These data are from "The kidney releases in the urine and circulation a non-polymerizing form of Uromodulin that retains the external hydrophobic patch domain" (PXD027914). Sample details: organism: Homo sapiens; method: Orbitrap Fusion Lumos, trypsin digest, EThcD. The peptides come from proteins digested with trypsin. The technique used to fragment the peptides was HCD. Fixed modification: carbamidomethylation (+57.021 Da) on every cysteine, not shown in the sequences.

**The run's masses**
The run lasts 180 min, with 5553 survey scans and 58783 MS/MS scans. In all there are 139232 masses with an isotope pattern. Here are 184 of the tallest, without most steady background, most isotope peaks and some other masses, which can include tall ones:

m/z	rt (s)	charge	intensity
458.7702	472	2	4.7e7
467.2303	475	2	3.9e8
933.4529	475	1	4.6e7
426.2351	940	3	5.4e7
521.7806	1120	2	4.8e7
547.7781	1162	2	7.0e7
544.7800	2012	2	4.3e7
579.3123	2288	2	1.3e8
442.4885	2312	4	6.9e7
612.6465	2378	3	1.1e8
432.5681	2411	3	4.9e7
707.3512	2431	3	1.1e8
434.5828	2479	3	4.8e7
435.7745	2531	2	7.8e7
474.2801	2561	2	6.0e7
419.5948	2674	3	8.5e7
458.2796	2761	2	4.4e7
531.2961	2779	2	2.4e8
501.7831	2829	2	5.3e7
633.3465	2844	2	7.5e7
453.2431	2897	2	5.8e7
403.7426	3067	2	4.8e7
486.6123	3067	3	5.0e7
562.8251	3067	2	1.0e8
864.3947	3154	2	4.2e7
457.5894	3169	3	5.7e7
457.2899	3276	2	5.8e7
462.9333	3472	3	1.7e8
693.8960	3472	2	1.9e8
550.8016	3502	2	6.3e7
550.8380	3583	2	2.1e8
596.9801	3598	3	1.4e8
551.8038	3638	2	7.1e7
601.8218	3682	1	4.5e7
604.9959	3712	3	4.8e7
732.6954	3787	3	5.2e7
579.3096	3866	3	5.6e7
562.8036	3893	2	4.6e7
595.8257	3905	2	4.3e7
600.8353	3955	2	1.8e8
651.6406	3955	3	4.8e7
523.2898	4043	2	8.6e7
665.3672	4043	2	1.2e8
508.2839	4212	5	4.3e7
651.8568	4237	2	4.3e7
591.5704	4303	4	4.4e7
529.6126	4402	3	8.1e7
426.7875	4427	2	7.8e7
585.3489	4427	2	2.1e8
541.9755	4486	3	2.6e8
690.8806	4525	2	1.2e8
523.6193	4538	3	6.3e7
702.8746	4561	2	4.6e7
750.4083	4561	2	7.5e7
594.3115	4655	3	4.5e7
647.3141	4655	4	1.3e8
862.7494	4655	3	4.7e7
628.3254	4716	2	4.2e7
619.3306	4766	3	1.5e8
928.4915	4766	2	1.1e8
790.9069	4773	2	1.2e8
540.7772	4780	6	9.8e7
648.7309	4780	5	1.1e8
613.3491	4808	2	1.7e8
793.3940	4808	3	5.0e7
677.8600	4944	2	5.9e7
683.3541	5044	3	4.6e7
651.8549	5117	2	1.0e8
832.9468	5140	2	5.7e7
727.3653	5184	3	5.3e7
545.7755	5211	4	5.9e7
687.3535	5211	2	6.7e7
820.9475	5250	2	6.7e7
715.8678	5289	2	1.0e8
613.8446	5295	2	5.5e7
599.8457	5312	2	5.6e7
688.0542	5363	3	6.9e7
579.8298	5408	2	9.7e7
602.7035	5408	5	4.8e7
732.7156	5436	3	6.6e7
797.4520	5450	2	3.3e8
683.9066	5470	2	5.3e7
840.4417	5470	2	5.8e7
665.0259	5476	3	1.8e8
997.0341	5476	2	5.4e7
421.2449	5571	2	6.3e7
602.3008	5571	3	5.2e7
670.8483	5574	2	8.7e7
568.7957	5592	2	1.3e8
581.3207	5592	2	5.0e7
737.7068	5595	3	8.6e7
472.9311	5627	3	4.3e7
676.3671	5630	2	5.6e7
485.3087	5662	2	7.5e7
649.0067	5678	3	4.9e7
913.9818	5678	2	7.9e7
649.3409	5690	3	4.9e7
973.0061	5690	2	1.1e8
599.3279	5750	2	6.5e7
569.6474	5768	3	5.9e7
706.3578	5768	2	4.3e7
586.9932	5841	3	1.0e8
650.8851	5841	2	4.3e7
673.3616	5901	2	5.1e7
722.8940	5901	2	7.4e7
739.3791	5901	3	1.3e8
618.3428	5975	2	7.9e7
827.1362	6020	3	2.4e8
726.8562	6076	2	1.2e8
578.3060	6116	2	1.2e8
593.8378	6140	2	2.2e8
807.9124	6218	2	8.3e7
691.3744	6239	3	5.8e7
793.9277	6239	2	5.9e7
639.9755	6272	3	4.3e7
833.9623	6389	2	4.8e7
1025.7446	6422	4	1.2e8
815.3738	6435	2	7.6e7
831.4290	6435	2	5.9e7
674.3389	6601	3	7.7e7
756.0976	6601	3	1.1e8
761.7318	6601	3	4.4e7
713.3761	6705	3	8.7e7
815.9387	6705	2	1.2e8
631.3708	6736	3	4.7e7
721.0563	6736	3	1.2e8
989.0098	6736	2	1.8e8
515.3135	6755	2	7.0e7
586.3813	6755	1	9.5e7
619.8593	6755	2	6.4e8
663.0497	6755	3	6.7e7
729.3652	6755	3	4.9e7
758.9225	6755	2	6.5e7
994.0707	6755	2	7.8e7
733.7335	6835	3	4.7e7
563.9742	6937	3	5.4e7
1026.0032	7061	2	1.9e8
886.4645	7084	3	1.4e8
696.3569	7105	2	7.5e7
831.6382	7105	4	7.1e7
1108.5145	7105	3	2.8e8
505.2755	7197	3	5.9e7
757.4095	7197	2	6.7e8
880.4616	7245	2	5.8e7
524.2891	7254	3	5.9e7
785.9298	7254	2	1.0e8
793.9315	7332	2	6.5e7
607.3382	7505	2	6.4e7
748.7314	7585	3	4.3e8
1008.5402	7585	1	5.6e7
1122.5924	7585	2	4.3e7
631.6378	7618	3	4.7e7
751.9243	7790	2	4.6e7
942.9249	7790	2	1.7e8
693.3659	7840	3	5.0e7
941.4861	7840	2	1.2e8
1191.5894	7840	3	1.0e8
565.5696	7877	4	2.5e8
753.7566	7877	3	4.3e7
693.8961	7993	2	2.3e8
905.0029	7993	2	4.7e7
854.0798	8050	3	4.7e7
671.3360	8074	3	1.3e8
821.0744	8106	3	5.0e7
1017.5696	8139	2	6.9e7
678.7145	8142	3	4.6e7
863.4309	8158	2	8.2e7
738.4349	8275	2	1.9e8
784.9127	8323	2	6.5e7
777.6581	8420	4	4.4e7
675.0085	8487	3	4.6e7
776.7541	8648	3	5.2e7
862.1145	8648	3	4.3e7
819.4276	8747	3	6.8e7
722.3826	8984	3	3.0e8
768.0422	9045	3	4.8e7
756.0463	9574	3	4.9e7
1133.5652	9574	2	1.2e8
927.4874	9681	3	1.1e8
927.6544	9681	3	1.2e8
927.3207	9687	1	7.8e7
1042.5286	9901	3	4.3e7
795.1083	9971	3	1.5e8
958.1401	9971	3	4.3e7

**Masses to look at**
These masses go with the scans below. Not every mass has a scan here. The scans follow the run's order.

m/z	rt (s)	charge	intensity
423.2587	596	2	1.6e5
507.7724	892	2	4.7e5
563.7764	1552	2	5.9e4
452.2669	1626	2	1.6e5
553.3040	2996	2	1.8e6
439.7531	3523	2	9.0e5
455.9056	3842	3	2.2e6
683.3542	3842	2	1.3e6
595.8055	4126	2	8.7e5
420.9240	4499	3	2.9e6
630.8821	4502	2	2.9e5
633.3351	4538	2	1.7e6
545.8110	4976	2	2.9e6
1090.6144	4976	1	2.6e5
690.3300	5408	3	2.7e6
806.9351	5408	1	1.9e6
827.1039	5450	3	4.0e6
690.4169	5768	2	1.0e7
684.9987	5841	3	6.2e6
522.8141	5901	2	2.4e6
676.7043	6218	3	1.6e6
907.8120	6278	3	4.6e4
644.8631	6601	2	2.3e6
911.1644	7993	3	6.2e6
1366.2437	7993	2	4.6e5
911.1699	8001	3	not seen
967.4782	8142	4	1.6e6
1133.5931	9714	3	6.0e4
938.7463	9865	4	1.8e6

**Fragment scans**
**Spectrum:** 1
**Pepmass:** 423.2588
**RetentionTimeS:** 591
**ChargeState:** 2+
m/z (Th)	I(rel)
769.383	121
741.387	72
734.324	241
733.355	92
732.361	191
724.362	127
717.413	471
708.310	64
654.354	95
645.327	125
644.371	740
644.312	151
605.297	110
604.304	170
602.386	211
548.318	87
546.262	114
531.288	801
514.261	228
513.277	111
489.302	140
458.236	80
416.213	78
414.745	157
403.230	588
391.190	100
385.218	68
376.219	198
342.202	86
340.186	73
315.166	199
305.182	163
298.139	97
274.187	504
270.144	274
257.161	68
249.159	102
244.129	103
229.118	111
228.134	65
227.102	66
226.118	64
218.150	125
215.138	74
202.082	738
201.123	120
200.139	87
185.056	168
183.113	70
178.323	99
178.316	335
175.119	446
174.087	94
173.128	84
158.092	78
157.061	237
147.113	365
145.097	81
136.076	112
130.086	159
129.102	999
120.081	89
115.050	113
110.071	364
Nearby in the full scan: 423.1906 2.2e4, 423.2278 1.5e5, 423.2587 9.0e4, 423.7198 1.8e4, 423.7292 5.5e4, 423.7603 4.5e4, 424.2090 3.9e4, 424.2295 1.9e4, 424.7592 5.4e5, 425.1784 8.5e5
Proposed sequence: KDLLASAK (confidence 99%)
Fragment assignments: 129.102 y1-H2O, 130.086 y1-NH3, 147.113 y1, 200.139 y2-H2O, 201.123 y2-NH3, 218.150 y2, 226.118 b2-H2O, 227.102 b2-NH3, 244.129 b2, 305.182 y3, 340.186 b3-NH3, 376.219 y4, 414.745 p-NH3²⁺, 489.302 y5, 602.386 y6, 717.413 y7

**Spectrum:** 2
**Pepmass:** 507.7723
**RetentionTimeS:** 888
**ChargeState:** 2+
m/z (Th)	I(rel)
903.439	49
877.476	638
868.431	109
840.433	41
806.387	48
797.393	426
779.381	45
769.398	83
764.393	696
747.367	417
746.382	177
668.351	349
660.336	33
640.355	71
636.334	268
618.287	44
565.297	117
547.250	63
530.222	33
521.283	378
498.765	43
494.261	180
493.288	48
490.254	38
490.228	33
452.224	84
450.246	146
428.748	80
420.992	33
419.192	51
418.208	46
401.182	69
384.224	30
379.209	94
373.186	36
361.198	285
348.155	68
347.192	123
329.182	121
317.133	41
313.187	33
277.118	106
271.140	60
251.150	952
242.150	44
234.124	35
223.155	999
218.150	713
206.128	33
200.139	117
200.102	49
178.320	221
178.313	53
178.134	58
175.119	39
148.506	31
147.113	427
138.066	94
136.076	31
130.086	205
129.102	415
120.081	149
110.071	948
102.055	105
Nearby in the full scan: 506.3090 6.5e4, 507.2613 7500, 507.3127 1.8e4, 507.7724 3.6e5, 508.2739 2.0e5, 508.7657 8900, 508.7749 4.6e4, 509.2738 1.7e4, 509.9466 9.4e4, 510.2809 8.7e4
Proposed sequence: HLQAAFEAK (confidence 99%)
Fragment assignments: 102.055 imm. E, 110.071 imm. H, 120.081 imm. F, 129.102 y1-H2O, 130.086 y1-NH3, 147.113 y1, 200.102 int. QA, 200.139 y2-H2O, 218.150 y2, 223.155 a2, 242.150 int. LQ, 251.150 b2, 271.140 int. QAA, 277.118 int. FE, 313.187 int. LQA, 329.182 y3-H2O, 347.192 y3, 348.155 int. AFE, 361.198 b3-H2O, 379.209 b3, 384.224 int. LQAA, 418.208 int. QAAF, 419.192 int. AAFE, 450.246 b4, 493.288 a5, 494.261 y4, 498.765 p-H2O²⁺, 521.283 b5, 565.297 y5, 636.334 y6, 640.355 a6, 668.351 b6, 746.382 y7-H2O, 747.367 y7-NH3, 764.393 y7, 769.398 a7, 779.381 b7-H2O, 797.393 b7, 840.433 a8, 868.431 b8, 877.476 y8

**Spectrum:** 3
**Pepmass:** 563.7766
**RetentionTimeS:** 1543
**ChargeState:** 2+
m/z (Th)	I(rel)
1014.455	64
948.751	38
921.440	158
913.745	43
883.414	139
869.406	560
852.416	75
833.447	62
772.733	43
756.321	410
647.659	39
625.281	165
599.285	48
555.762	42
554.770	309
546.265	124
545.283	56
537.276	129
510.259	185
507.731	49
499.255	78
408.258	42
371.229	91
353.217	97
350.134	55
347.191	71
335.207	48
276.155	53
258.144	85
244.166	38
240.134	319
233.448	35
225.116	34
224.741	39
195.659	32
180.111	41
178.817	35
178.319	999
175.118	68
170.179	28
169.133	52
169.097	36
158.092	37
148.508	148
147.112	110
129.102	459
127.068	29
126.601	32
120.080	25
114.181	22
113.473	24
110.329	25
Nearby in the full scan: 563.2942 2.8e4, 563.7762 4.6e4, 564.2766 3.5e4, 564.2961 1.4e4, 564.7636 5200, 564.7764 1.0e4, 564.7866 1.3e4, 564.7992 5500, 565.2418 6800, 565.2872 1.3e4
Proposed sequence: EKLMDYAEK (confidence 99%)
Fragment assignments: 129.102 y1-H2O, 147.112 y1, 240.134 b2-H2O, 258.144 b2, 276.155 y2, 347.191 y3, 350.134 int. DYA, 353.217 b3-H2O, 371.229 b3, 499.255 y8²⁺, 510.259 y4, 554.770 p-H2O²⁺, 599.285 b5-H2O, 625.281 y5, 756.321 y6, 869.406 y7

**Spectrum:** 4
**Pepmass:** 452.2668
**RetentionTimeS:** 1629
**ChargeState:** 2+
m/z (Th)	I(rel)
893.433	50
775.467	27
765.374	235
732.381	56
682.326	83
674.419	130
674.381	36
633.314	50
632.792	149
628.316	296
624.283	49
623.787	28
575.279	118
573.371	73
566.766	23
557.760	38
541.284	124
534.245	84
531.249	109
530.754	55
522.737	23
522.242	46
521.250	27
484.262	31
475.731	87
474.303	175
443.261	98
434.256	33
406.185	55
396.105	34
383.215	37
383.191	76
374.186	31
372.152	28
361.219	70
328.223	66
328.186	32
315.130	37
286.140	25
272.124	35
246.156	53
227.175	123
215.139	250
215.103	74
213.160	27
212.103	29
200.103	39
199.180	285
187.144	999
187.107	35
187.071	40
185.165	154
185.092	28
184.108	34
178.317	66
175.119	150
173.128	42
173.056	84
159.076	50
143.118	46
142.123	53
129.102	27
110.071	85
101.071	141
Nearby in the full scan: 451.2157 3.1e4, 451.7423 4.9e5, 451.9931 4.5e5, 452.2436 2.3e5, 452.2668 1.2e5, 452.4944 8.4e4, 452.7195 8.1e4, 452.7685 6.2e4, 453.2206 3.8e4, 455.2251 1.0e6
Proposed sequence: QTTVLSVR (confidence 95%)
Fragment assignments: 101.071 a1, 175.119 y1, 212.103 b2-H2O, 361.219 y3, 443.261 p-H2O²⁺, 474.303 y4, 573.371 y5, 674.419 y6, 775.467 y7

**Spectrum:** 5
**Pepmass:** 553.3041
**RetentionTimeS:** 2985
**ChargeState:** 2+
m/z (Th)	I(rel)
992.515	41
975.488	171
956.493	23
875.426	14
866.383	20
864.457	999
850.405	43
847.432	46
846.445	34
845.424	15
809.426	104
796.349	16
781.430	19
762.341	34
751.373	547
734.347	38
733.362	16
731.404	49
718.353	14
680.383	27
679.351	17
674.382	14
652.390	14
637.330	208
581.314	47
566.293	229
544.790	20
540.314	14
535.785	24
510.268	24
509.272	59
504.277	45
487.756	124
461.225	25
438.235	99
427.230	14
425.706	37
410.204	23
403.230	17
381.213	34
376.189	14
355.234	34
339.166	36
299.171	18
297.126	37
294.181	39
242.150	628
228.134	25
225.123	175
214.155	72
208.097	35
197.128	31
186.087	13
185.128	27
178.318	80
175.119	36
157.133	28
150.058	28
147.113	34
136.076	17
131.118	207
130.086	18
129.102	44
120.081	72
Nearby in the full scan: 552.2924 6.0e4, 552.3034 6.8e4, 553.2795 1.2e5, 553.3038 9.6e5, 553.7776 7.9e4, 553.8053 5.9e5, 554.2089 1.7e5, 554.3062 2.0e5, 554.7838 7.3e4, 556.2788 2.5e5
Proposed sequence: LQINAGAGSFK (confidence 99%)
Fragment assignments: 120.081 imm. F, 129.102 y1-H2O, 130.086 y1-NH3, 147.113 y1, 186.087 int. NA, 214.155 a2, 225.123 b2-NH3, 228.134 int. IN, 242.150 b2, 294.181 y2, 299.171 int. INA, 355.234 b3, 376.189 y8²⁺, 381.213 y3, 427.230 int. QINA, 438.235 y4, 487.756 y10-H2O²⁺, 509.272 y5, 540.314 b5, 544.790 p-NH3²⁺, 566.293 y6, 637.330 y7, 733.362 y8-H2O, 734.347 y8-NH3, 751.373 y8, 846.445 y9-H2O, 847.432 y9-NH3, 864.457 y9, 975.488 y10-NH3, 992.515 y10

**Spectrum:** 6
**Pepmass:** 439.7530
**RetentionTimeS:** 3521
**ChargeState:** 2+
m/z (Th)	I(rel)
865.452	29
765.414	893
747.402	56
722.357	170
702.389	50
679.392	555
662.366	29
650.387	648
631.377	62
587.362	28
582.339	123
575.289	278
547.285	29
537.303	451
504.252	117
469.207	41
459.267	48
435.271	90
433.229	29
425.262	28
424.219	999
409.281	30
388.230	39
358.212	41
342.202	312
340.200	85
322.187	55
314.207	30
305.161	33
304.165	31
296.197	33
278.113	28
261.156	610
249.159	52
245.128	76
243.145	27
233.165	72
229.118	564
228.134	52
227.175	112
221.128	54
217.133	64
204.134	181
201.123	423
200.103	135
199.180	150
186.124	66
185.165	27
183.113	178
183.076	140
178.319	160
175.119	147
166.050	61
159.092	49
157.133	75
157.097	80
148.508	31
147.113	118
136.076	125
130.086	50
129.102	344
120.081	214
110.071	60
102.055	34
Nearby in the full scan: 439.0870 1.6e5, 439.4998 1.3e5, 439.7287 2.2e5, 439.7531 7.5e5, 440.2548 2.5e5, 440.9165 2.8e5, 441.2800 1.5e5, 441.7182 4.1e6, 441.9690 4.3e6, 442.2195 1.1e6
Proposed sequence: IDLLYGGK (confidence 99%)
Fragment assignments: 129.102 y1-H2O, 130.086 y1-NH3, 136.076 imm. Y, 147.113 y1, 186.124 y2-H2O, 199.180 int. LL-CO, 201.123 a2, 204.134 y2, 227.175 int. LL, 229.118 b2, 243.145 y3-H2O, 261.156 y3, 278.113 int. YGG, 314.207 a3, 342.202 b3, 424.219 y4, 537.303 y5, 650.387 y6, 747.402 y7-H2O, 765.414 y7

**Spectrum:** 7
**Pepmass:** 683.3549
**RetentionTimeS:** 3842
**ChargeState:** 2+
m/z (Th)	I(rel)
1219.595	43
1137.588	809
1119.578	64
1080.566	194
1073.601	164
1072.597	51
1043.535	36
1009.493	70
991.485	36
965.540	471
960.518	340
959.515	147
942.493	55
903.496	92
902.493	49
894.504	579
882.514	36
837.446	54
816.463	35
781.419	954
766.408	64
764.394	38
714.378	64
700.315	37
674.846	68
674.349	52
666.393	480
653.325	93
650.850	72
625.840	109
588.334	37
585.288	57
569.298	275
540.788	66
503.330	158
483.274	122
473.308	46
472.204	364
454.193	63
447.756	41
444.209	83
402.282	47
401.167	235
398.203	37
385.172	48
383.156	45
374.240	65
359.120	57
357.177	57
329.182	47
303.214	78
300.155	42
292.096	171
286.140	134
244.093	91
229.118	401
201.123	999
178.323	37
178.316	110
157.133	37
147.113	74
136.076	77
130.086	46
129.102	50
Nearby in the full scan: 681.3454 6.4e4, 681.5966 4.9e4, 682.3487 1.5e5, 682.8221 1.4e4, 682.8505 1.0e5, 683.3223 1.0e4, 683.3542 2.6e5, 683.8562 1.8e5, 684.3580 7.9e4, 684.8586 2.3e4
Proposed sequence: DLGDAIDYTVRK (confidence 99%)
Fragment assignments: 129.102 y1-H2O, 130.086 y1-NH3, 136.076 imm. Y, 147.113 y1, 201.123 a2, 229.118 b2, 244.093 int. GDA, 286.140 b3, 300.155 int. DAI, 303.214 y2, 357.177 int. LGDA, 383.156 b4-H2O, 401.167 b4, 402.282 y3, 444.209 a5, 447.756 y7²⁺, 454.193 b5-H2O, 472.204 b5, 483.274 y8²⁺, 503.330 y4, 540.788 y9²⁺, 569.298 y10²⁺, 585.288 b6, 625.840 y11²⁺, 666.393 y5, 674.349 p-H2O²⁺, 674.846 p-NH3²⁺, 700.315 b7, 764.394 y6-NH3, 781.419 y6, 894.504 y7, 965.540 y8, 1080.566 y9, 1119.578 y10-H2O, 1137.588 y10, 1219.595 b11

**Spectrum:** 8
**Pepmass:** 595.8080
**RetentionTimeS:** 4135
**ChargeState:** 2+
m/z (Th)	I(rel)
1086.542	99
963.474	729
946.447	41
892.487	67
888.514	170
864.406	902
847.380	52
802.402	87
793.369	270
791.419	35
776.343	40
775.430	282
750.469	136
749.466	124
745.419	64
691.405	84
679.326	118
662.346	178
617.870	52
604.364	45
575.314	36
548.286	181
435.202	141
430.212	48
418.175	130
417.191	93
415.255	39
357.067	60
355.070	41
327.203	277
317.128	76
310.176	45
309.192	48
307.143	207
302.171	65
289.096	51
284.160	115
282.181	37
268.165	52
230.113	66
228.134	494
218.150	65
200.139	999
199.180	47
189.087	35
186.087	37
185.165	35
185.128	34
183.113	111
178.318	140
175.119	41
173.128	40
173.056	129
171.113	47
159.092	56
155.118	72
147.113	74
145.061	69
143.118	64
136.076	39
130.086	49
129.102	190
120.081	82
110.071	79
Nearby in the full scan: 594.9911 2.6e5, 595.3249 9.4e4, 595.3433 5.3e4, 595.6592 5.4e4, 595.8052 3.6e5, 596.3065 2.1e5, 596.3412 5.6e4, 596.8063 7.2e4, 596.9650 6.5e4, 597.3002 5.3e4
Proposed sequence: NLVANMLQCK (confidence 99%)
Fragment assignments: 129.102 y1-H2O, 130.086 y1-NH3, 143.118 int. VA-CO, 147.113 y1, 171.113 int. VA, 186.087 int. AN, 200.139 a2, 228.134 b2, 289.096 int. QC, 307.143 y2, 309.192 b3-H2O, 310.176 b3-NH3, 317.128 int. ANM, 327.203 b3, 417.191 y3-H2O, 418.175 y3-NH3, 430.212 int. ANML, 435.202 y3, 548.286 y4, 679.326 y5, 776.343 y6-NH3, 793.369 y6, 847.380 y7-NH3, 864.406 y7, 946.447 y8-NH3, 963.474 y8

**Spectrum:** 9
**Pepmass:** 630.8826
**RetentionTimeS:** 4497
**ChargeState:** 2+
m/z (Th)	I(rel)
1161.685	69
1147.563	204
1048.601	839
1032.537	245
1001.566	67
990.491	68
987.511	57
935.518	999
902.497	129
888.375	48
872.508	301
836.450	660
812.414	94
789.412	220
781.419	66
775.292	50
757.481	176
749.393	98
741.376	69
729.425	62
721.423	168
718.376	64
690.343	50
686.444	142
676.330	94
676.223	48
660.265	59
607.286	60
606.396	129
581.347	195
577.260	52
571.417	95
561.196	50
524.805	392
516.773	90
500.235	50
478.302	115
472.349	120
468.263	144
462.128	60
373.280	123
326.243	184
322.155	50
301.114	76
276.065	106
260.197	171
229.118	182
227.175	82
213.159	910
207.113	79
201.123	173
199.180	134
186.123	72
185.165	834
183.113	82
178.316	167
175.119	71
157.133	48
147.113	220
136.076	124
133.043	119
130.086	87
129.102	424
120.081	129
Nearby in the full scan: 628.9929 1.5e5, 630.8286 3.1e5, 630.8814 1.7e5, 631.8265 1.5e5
Proposed sequence: VLIVDDKFALK (confidence 99%)
Fragment assignments: 120.081 imm. F, 129.102 y1-H2O, 130.086 y1-NH3, 147.113 y1, 185.165 a2, 199.180 int. LI-CO, 213.159 b2, 227.175 int. LI, 260.197 y2, 326.243 b3, 468.263 y8²⁺, 478.302 y4, 524.805 y9²⁺, 581.347 y10²⁺, 606.396 y5, 721.423 y6, 836.450 y7, 935.518 y8, 1001.566 b9, 1048.601 y9, 1161.685 y10

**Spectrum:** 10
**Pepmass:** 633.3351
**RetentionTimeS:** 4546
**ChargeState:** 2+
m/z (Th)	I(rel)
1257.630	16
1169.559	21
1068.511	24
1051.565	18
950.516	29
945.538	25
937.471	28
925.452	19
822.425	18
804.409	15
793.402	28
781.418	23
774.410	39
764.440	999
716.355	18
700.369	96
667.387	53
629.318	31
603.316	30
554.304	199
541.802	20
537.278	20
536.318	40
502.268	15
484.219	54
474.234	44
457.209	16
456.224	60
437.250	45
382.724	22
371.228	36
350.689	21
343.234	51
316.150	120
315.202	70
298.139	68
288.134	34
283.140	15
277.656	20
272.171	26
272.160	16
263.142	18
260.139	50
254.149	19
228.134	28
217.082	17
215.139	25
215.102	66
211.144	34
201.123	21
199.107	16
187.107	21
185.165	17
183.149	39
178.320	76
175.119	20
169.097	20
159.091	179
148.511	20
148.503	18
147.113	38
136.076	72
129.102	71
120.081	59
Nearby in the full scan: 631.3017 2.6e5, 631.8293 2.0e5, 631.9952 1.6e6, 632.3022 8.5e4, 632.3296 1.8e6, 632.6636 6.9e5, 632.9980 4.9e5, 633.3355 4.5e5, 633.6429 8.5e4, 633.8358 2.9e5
Proposed sequence: VDTWPLPANPR (confidence 99%)
Fragment assignments: 159.091 imm. W, 169.097 int. PA, 175.119 y1, 183.149 int. PL-CO, 187.107 a2, 211.144 int. PL, 215.102 b2, 217.082 int. DT, 260.139 int. TW-CO, 272.171 y2, 277.656 y5²⁺, 283.140 int. PAN, 288.134 int. TW, 298.139 b3-H2O, 316.150 b3, 382.724 y7²⁺, 484.219 b4-H2O, 537.278 y5-NH3, 554.304 y5, 667.387 y6, 764.440 y7, 950.516 y8, 1051.565 y9

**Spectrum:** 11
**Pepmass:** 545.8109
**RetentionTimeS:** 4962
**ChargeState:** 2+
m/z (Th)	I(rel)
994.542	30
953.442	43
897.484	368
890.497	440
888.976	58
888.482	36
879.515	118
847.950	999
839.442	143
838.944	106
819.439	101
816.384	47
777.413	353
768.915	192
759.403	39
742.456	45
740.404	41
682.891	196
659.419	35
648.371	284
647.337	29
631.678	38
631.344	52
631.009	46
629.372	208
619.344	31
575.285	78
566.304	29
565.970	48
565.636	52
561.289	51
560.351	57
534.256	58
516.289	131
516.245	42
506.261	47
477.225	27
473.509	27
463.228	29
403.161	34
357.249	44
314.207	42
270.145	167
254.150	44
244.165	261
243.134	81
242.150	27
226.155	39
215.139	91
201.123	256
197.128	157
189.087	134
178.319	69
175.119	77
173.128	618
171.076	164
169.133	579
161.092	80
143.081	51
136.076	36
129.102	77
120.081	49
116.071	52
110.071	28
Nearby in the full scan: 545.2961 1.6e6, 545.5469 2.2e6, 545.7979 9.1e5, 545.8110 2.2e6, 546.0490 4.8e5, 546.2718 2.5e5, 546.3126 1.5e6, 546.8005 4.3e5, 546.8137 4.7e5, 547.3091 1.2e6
Proposed sequence: SIIEGSFLPK (confidence 99%)
Fragment assignments: 120.081 imm. F, 129.102 y1-H2O, 173.128 a2, 201.123 b2, 226.155 y2-H2O, 244.165 y2, 314.207 b3, 357.249 y3, 631.344 y6-NH3, 648.371 y6, 759.403 y7-H2O, 777.413 y7, 890.497 y8
Likely also present: STVPVGTGDTLRDHILNNLR (4+), giving 175.119 y1, 189.087 b2, 516.289 y4, 629.372 y5, 742.456 y6, 879.515 y7, 994.542 y8

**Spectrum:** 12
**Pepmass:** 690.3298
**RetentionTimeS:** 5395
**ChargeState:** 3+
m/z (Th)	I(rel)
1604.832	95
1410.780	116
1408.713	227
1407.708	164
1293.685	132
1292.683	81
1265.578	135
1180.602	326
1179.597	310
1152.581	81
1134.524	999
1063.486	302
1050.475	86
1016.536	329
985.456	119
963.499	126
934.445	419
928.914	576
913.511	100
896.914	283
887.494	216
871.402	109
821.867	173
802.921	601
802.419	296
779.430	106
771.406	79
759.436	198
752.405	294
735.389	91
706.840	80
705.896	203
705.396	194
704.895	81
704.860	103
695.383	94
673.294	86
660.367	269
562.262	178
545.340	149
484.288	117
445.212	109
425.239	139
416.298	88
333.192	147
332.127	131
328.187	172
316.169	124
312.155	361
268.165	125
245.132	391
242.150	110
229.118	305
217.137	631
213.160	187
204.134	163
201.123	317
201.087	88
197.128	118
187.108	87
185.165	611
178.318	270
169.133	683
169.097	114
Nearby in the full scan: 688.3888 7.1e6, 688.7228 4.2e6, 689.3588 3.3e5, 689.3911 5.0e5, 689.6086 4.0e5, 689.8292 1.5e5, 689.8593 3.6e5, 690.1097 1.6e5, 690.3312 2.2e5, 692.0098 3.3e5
Proposed sequence: VIDVDDFSKEELM(+15.99)QAEGK (confidence 90%)
Fragment assignments: 185.165 a2, 187.108 y2-NH3, 204.134 y2, 213.160 b2, 328.187 b3, 706.840 y12²⁺, 821.867 y14²⁺, 871.402 y15²⁺, 896.914 y16-CH4SO²⁺, 928.914 y16²⁺, 985.456 y17²⁺, 1050.475 y9
Likely also present: LMAEMLQNDWK (2+), giving 245.132 b2, 316.169 b3, 333.192 y2, 445.212 b4, 562.262 y4, 934.445 y7, 1063.486 y8, 1134.524 y9

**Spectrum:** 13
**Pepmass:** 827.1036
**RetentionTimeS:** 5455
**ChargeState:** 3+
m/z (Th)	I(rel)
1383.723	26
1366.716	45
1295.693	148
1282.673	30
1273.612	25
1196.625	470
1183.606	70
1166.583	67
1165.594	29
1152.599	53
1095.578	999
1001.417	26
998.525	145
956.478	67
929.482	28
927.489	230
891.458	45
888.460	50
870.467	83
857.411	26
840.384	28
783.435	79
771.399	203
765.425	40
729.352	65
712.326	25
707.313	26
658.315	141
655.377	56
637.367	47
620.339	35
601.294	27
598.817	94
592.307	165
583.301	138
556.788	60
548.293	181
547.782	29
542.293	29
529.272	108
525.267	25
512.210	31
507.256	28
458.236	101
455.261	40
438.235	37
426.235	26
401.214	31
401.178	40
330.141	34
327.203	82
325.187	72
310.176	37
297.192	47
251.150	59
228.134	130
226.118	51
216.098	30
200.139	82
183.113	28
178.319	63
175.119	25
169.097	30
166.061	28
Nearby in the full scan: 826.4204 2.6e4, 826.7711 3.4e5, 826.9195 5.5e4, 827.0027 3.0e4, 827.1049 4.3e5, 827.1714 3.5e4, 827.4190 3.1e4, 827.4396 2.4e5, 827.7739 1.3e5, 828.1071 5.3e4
Proposed sequence: QVVQSLQSQNAVTPAGVIEAGPER as its M+1 isotope (confidence 90%)
Fragment assignments: 169.097 int. PA, 175.119 y1, 200.139 a2, 216.098 int. QS, 226.118 int. PAG, 228.134 b2, 310.176 b3-NH3, 325.187 int. PAGV, 327.203 b3, 330.141 int. SQN, 401.178 int. SQNA, 401.214 y3, 438.235 b4-NH3, 455.261 b4, 458.236 y4, 525.267 b5-NH3, 529.272 y5, 542.293 b5, 548.293 y11²⁺, 598.817 y12²⁺, 637.367 b6-H2O, 655.377 b6, 658.315 y6, 765.425 b7-H2O, 771.399 y7, 783.435 b7, 870.467 b8, 927.489 y9, 998.525 b9, 1095.578 y11, 1165.594 b11-H2O, 1166.583 b11-NH3, 1183.606 b11, 1196.625 y12, 1282.673 b12, 1295.693 y13, 1383.723 b13

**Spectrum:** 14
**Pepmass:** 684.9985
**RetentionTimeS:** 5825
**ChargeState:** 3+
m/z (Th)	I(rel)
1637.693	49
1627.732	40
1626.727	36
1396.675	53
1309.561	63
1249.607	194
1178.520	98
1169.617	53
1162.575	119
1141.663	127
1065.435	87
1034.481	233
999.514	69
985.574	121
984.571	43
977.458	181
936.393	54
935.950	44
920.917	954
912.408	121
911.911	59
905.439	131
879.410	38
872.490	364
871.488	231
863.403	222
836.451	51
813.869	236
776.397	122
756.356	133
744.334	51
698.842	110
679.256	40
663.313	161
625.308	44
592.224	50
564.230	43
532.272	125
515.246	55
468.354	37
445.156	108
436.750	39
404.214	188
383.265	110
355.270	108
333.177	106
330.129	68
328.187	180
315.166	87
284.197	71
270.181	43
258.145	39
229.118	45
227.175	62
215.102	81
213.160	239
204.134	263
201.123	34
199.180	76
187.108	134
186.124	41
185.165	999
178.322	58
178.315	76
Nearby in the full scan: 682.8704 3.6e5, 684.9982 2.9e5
Against scan 12, this peptide measures about 15.99 Da lighter. Shared peaks include scan 12's b2, b3 and y2. Moved by the same mass, divided by the ion's charge: scan 12's y9 to 1034.481, y12²⁺ to 698.842, y14²⁺ to 813.869, y15²⁺ to 863.403, y16²⁺ to 920.917.
Proposed sequence: VIDVDDFSKEELMQAEGK (confidence 99%)
Fragment assignments: 185.165 a2, 186.124 y2-H2O, 187.108 y2-NH3, 201.123 int. ID-CO, 204.134 y2, 213.160 b2, 215.102 int. DV, 229.118 int. ID, 258.145 int. KE, 315.166 y3-H2O, 328.187 b3, 330.129 int. DVD, 333.177 y3, 404.214 y4, 445.156 int. DVDD, 515.246 y5-NH3, 532.272 y5, 625.308 y11²⁺, 663.313 y6, 698.842 y12²⁺, 756.356 y13²⁺, 776.397 y7, 813.869 y14²⁺, 863.403 y15²⁺, 905.439 y8, 911.911 y16-H2O²⁺, 912.408 y16-NH3²⁺, 920.917 y16²⁺, 977.458 y17²⁺, 1034.481 y9, 1162.575 y10, 1249.607 y11, 1396.675 y12, 1626.727 y14, 1627.732 y14 M+1

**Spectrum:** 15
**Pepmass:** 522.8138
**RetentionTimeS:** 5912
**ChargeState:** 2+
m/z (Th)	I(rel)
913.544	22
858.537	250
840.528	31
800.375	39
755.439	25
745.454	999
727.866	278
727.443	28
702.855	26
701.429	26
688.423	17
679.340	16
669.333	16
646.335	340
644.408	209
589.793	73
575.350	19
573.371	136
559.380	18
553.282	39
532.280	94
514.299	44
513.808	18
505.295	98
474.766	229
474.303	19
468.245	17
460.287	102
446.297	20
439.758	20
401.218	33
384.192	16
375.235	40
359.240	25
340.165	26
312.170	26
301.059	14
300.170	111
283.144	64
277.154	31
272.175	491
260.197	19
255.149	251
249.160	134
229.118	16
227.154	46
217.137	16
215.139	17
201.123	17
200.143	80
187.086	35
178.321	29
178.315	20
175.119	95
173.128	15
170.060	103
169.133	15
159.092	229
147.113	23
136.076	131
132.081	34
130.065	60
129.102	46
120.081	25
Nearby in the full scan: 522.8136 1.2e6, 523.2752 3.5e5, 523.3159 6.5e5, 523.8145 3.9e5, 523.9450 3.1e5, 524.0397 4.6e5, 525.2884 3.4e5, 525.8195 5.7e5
Proposed sequence: WLTALTALR (confidence 99%)
Fragment assignments: 159.092 imm. W, 175.119 y1, 215.139 int. LT, 272.175 a2, 300.170 b2, 359.240 y3, 401.218 b3, 460.287 y4, 513.808 p-H2O²⁺, 514.299 p-NH3²⁺, 573.371 y5, 644.408 y6, 727.443 y7-H2O, 745.454 y7, 840.528 y8-H2O, 858.537 y8

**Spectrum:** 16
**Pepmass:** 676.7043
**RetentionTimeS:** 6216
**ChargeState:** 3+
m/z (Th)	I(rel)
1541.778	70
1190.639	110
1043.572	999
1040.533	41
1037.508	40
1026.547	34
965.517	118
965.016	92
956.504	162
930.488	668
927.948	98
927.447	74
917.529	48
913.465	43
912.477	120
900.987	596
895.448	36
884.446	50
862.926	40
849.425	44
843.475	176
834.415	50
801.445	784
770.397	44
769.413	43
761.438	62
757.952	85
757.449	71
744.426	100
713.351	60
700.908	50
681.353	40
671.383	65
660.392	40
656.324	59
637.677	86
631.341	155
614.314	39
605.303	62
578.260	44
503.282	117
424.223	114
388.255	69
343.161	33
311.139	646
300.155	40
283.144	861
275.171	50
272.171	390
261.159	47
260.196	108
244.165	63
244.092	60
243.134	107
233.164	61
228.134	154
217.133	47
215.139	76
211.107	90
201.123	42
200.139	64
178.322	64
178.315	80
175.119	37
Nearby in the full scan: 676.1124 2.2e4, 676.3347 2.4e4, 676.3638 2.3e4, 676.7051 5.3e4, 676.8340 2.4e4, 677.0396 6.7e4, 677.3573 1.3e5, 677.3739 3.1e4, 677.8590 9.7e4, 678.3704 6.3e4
Proposed sequence: VQDGDIIRVDGVTGTLELK (confidence 99%)
Fragment assignments: 200.139 a2, 211.107 b2-NH3, 228.134 b2, 260.196 y2, 343.161 b3, 660.392 y6, 700.908 y13²⁺, 757.449 y14²⁺, 757.952 y14²⁺ M+1, 761.438 y7, 843.475 y16²⁺, 900.987 y17²⁺, 917.529 y9, 956.504 y18-NH3²⁺, 965.016 y18²⁺, 965.517 y18²⁺ M+1
Likely also present: YFLEGLQDLQK (2+), giving 275.171 y2, 311.139 b2, 388.255 y3, 424.223 b3, 503.282 y4, 631.341 y5, 744.426 y6, 801.445 y7, 930.488 y8, 1043.572 y9, 1190.639 y10

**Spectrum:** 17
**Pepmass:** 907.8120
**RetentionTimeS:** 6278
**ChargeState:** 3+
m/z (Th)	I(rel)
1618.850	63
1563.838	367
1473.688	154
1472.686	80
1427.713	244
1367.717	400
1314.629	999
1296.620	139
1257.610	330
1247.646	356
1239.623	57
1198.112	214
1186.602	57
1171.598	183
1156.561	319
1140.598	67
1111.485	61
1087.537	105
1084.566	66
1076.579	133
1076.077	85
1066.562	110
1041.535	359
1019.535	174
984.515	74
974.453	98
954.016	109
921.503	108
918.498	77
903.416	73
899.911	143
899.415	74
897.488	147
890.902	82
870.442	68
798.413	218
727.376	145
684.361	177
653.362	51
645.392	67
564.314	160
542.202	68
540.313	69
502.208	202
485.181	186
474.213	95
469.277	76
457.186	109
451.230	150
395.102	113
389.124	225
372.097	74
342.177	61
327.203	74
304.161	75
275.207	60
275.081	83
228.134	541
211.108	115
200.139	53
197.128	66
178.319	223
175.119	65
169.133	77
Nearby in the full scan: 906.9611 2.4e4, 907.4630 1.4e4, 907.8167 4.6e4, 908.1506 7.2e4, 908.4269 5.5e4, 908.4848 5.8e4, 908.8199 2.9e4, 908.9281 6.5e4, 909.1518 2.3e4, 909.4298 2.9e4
Proposed sequence: VQVDELMASGKPVPVSYFEGDVVKK (confidence 99%)
Fragment assignments: 200.139 a2, 211.108 b2-NH3, 228.134 b2, 275.207 y2, 327.203 b3, 645.392 y6, 684.361 b6, 918.498 y17²⁺, 921.503 y8, 954.016 y18²⁺, 1019.535 y19²⁺, 1066.562 y9-H2O, 1076.077 y20²⁺, 1076.579 y20²⁺ M+1, 1084.566 y9, 1140.598 y21²⁺, 1171.598 y10, 1198.112 y22²⁺, 1247.646 y23²⁺, 1367.717 y12, 1563.838 y14

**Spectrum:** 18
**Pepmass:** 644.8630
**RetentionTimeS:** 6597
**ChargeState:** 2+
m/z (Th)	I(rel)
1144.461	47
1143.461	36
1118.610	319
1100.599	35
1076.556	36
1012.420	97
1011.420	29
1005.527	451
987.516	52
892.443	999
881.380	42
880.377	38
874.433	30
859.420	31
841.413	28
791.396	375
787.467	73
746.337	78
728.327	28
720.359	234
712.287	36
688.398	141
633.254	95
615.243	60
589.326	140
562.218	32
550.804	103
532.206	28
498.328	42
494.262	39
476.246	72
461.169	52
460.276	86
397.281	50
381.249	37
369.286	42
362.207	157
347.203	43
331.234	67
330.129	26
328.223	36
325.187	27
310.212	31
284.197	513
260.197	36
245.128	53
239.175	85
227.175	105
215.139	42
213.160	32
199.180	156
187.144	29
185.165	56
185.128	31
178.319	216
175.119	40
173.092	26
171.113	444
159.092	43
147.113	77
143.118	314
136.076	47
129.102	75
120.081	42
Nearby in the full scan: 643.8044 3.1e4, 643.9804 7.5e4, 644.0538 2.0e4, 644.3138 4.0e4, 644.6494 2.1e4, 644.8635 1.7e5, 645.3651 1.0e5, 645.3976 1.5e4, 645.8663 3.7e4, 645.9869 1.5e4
Proposed sequence: AVLLTAMEEAIK (confidence 99%)
Fragment assignments: 129.102 y1-H2O, 143.118 a2, 147.113 y1, 171.113 b2, 173.092 int. TA, 185.128 int. AI, 185.165 int. VL-CO, 187.144 int. LT-CO, 199.180 int. LL-CO, 213.160 int. VL, 215.139 int. LT, 227.175 int. LL, 260.197 y2, 284.197 b3, 310.212 int. LLT-H2O, 328.223 int. LLT, 330.129 int. EEA, 331.234 y3, 369.286 a4, 397.281 b4, 460.276 y4, 461.169 int. AMEE, 494.262 y9-H2O²⁺, 498.328 b5, 550.804 y10-H2O²⁺, 720.359 y6, 791.396 y7, 874.433 y8-H2O, 892.443 y8, 987.516 y9-H2O, 1005.527 y9, 1100.599 y10-H2O, 1118.610 y10

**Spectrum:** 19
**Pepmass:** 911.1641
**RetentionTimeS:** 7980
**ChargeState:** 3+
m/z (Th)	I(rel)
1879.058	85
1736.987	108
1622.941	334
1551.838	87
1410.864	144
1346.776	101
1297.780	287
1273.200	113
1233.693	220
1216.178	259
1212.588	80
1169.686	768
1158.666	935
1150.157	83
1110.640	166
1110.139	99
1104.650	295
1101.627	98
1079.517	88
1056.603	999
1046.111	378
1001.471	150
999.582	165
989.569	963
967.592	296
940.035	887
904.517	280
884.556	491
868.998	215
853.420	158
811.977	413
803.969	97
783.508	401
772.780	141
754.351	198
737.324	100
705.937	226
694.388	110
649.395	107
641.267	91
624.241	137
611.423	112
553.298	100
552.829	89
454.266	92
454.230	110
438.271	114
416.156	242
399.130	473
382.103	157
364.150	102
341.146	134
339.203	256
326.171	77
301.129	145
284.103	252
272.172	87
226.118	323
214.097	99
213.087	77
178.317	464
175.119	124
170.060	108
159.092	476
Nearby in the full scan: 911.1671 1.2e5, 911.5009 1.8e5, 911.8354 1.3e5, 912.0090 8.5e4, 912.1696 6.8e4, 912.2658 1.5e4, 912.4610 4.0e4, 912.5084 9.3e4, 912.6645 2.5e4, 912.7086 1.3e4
Proposed sequence: WNDPQIVAANPDLKLGDTPITVVVR (confidence 99%)
Fragment assignments: 159.092 imm. W, 175.119 y1, 213.087 int. DP, 226.118 int. PQ, 284.103 b2-NH3, 301.129 b2, 326.171 int. PDL, 339.203 int. PQI, 341.146 int. DPQ, 399.130 b3-NH3, 416.156 b3, 438.271 int. PQIV, 454.230 int. DPQI, 454.266 int. PDLK, 624.241 b5-NH3, 641.267 b5, 649.395 y12²⁺, 705.937 y13²⁺, 737.324 b6-NH3, 754.351 b6, 772.780 y22³⁺, 783.508 y7, 811.977 y15²⁺, 853.420 b7, 868.998 y16²⁺, 884.556 y8, 904.517 y17²⁺, 940.035 y18²⁺, 989.569 y19²⁺, 999.582 y9, 1046.111 y20²⁺, 1056.603 y10, 1101.627 y21-NH3²⁺, 1110.139 y21²⁺, 1110.640 y21²⁺ M+1, 1150.157 y22-NH3²⁺, 1158.666 y22²⁺, 1169.686 y11, 1216.178 y23²⁺, 1273.200 y24²⁺, 1297.780 y12, 1410.864 y13, 1622.941 y15, 1736.987 y16, 1879.058 y18
Likely also present: SEFLLEHGAIDLIIPR (2+), giving 272.172 y2, 364.150 b3, 611.423 y5, 967.592 y9, 1104.650 y10, 1212.588 b11, 1233.693 y11, 1346.776 y12, 1551.838 b14

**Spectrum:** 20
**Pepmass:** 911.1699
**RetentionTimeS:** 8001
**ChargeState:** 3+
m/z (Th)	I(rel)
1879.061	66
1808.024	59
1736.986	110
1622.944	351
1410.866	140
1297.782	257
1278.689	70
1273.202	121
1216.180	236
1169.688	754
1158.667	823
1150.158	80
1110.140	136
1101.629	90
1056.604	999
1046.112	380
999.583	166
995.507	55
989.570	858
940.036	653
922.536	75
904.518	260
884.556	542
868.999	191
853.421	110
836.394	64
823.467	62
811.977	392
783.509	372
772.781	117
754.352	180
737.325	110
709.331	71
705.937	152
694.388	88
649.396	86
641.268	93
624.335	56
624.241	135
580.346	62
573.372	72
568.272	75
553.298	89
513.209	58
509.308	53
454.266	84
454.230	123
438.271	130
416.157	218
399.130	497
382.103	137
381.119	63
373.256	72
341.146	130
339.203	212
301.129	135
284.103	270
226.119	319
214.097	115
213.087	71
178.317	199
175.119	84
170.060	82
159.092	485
The same precursor as scan 19 and at about the same time. Shared peaks include that scan's y18²⁺, y19²⁺, y20²⁺, y21²⁺, y22²⁺, y22³⁺, y23²⁺ and y24²⁺.
Proposed sequence: WNDPQIVAANPDLKLGDTPITVVVR (confidence 90%)
Fragment assignments: 159.092 imm. W, 175.119 y1, 213.087 int. DP, 226.119 int. PQ, 284.103 b2-NH3, 301.129 b2, 339.203 int. PQI, 341.146 int. DPQ, 373.256 y3, 399.130 b3-NH3, 416.157 b3, 438.271 int. PQIV, 454.230 int. DPQI, 454.266 int. PDLK, 509.308 int. PQIVA, 513.209 b4, 573.372 y5, 580.346 int. PQIVAA, 624.241 b5-NH3, 641.268 b5, 649.396 y12²⁺, 705.937 y13²⁺, 737.325 b6-NH3, 754.352 b6, 772.781 y22³⁺, 783.509 y7, 811.977 y15²⁺, 836.394 b7-NH3, 853.421 b7, 868.999 y16²⁺, 884.556 y8, 904.518 y17²⁺, 940.036 y18²⁺, 989.570 y19²⁺, 999.583 y9, 1046.112 y20²⁺, 1056.604 y10, 1101.629 y21-NH3²⁺, 1110.140 y21²⁺, 1150.158 y22-NH3²⁺, 1158.667 y22²⁺, 1169.688 y11, 1216.180 y23²⁺, 1273.202 y24²⁺, 1297.782 y12, 1410.866 y13, 1622.944 y15, 1736.986 y16, 1808.024 y17, 1879.061 y18

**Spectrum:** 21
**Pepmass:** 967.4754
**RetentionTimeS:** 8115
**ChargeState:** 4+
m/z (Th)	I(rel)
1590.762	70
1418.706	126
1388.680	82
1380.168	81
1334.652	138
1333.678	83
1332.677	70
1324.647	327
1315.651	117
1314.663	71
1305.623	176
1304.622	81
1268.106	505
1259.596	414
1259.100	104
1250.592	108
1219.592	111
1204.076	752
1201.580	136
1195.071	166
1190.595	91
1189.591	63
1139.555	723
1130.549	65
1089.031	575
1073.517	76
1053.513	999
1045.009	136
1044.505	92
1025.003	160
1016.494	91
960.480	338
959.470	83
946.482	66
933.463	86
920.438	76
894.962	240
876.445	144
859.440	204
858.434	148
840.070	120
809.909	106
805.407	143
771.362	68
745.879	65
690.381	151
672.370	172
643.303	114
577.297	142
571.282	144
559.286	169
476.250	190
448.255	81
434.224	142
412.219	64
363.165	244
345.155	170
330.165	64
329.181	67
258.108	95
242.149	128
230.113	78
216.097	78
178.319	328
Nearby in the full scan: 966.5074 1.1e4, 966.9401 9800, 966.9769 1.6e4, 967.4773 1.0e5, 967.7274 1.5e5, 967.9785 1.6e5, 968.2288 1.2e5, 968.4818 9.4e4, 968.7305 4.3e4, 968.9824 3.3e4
Proposed sequence: FSQLTLDAGGTQLQETAGEMAVQRPGLFYWHTEGK (confidence 99%)
Fragment assignments: 216.097 int. SQ, 230.113 int. TQ, 242.149 int. QL, 258.108 int. QE, 329.181 int. SQL, 330.165 int. TLD, 345.155 b3-H2O, 363.165 b3, 434.224 y4, 448.255 a4, 476.250 b4, 559.286 b5-H2O, 571.282 y5, 577.297 b5, 672.370 b6-H2O, 690.381 b6, 745.879 y12²⁺, 805.407 b7, 809.909 y13²⁺, 858.434 b8-H2O, 859.440 y14²⁺, 876.445 b8, 894.962 y15²⁺, 933.463 b9, 960.480 y16²⁺, 1016.494 y17-NH3²⁺, 1025.003 y17²⁺, 1044.505 y18-H2O²⁺, 1045.009 y18-NH3²⁺, 1053.513 y18²⁺, 1073.517 b11-H2O, 1089.031 y19²⁺, 1130.549 y20-H2O²⁺, 1139.555 y20²⁺, 1195.071 y21-H2O²⁺, 1201.580 b12-H2O, 1204.076 y21²⁺, 1219.592 b12, 1259.100 y22-H2O²⁺, 1259.596 y22-NH3²⁺, 1268.106 y22²⁺, 1314.663 b13-H2O, 1315.651 b25²⁺, 1324.647 y23²⁺, 1332.677 b13, 1333.678 b13 M+1, 1334.652 y11, 1380.168 y24-NH3²⁺, 1388.680 y24²⁺

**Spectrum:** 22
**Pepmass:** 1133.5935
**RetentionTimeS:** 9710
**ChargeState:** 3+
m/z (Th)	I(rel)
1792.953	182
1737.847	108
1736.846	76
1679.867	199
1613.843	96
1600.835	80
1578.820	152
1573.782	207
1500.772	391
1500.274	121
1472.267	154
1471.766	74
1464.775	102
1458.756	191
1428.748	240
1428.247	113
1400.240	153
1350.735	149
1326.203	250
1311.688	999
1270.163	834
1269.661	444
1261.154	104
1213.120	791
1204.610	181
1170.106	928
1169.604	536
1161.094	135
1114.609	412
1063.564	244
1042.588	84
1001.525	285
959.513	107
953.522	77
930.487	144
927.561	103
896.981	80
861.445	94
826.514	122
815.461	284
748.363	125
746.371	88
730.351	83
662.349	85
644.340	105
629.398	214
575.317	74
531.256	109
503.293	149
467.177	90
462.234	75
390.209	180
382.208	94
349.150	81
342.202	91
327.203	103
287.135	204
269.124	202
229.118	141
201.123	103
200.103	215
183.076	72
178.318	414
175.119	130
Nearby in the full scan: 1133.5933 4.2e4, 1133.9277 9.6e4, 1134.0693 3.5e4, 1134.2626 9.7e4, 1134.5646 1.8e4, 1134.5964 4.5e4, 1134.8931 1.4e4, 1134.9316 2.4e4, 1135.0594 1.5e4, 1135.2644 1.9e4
Proposed sequence: AQSLGSGFIISPDGYILTNNHVIADADEILVR (confidence 75%) or AQSLGSGFIISPDGYILTNNHVIADADEIIVR (confidence 20%)
Mass alone cannot separate the I and L versions.
Fragment assignments (first sequence): 175.119 y1, 183.076 b2-NH3, 200.103 b2, 201.123 int. SL, 269.124 b3-H2O, 287.135 b3, 349.150 int. GSGF, 382.208 b4-H2O, 629.398 y5, 730.351 b8-H2O, 748.363 b8, 815.461 y7, 861.445 b9, 896.981 y16²⁺, 930.487 y8, 953.522 y17²⁺, 1001.525 y9, 1063.564 y19²⁺, 1114.609 y10, 1161.094 y21-NH3²⁺, 1169.604 y21²⁺, 1170.106 y21²⁺ M+1, 1204.610 y22-NH3²⁺, 1213.120 y22²⁺, 1261.154 y23-NH3²⁺, 1269.661 y23²⁺, 1270.163 y23²⁺ M+1, 1326.203 y24²⁺, 1350.735 y12, 1428.247 y26²⁺, 1428.748 y26²⁺ M+1, 1464.775 y13, 1471.766 y27²⁺, 1472.267 y27²⁺ M+1, 1500.274 y28²⁺, 1500.772 y28²⁺ M+1, 1578.820 y14, 1679.867 y15, 1792.953 y16

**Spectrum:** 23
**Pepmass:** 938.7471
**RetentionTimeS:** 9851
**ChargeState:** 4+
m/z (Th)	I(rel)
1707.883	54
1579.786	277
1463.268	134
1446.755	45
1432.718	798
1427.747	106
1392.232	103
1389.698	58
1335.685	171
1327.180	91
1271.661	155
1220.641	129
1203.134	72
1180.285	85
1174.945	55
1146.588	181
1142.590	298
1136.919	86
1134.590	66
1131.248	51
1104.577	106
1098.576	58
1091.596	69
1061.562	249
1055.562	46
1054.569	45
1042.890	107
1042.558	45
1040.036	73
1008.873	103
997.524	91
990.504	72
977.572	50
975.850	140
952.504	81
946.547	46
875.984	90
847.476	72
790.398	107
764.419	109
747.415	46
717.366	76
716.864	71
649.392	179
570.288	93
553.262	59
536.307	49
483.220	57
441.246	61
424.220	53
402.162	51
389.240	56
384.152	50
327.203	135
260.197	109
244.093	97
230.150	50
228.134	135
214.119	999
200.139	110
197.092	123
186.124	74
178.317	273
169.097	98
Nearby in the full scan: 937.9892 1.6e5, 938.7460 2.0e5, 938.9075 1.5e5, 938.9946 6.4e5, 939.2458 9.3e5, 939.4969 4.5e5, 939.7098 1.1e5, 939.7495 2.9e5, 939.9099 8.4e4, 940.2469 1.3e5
Proposed sequence: VNINEGTVAAIQHINVVGNTKFPDEDLVDLFELK (confidence 99%)
Fragment assignments: 186.124 a2, 197.092 b2-NH3, 200.139 int. NI-CO, 214.119 b2, 228.134 int. NI, 230.150 int. TK, 244.093 int. NE, 260.197 y2, 327.203 b3, 389.240 y3, 402.162 int. NEGT, 424.220 b4-NH3, 441.246 b4, 536.307 y4, 553.262 b5-NH3, 570.288 b5, 649.392 y5, 716.864 y12²⁺, 717.366 y12²⁺ M+1, 764.419 y6, 790.398 y13²⁺, 975.850 y26³⁺, 990.504 y17²⁺, 1008.873 y27³⁺, 1040.036 y18²⁺, 1042.558 y28³⁺, 1042.890 y28³⁺ M+1, 1061.562 y29³⁺, 1091.596 y9, 1104.577 y30³⁺, 1142.590 y31³⁺, 1146.588 y20²⁺, 1180.285 y32³⁺, 1203.134 y21²⁺, 1220.641 y10, 1271.661 y22²⁺, 1327.180 y23-NH3²⁺, 1392.232 y24²⁺, 1427.747 y25²⁺, 1432.718 y12, 1463.268 y26²⁺, 1579.786 y13, 1707.883 y14

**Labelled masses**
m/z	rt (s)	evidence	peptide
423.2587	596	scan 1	KDLLASAK
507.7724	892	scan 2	HLQAAFEAK
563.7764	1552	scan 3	EKLMDYAEK
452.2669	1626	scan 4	QTTVLSVR
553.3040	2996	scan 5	LQINAGAGSFK
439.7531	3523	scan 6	IDLLYGGK
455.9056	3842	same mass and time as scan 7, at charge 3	DLGDAIDYTVRK
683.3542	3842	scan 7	DLGDAIDYTVRK
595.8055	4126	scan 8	NLVANMLQCK
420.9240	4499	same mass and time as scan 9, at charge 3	VLIVDDKFALK
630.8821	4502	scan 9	VLIVDDKFALK
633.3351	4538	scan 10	VDTWPLPANPR
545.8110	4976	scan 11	SIIEGSFLPK
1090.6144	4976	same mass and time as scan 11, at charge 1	SIIEGSFLPK
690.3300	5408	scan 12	VIDVDDFSKEELM(+15.99)QAEGK
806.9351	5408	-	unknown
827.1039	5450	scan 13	QVVQSLQSQNAVTPAGVIEAGPER as its M+1 isotope
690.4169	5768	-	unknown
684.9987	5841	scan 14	VIDVDDFSKEELMQAEGK
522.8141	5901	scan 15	WLTALTALR
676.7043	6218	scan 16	VQDGDIIRVDGVTGTLELK
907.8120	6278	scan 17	VQVDELMASGKPVPVSYFEGDVVKK
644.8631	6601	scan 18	AVLLTAMEEAIK
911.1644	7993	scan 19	WNDPQIVAANPDLKLGDTPITVVVR
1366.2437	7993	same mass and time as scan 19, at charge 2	WNDPQIVAANPDLKLGDTPITVVVR
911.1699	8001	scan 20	WNDPQIVAANPDLKLGDTPITVVVR
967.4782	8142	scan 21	FSQLTLDAGGTQLQETAGEMAVQRPGLFYWHTEGK
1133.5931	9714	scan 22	AQSLGSGFIISPDGYILTNNHVIADADEILVR (I or L uncertain)
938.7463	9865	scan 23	VNINEGTVAAIQHINVVGNTKFPDEDLVDLFELK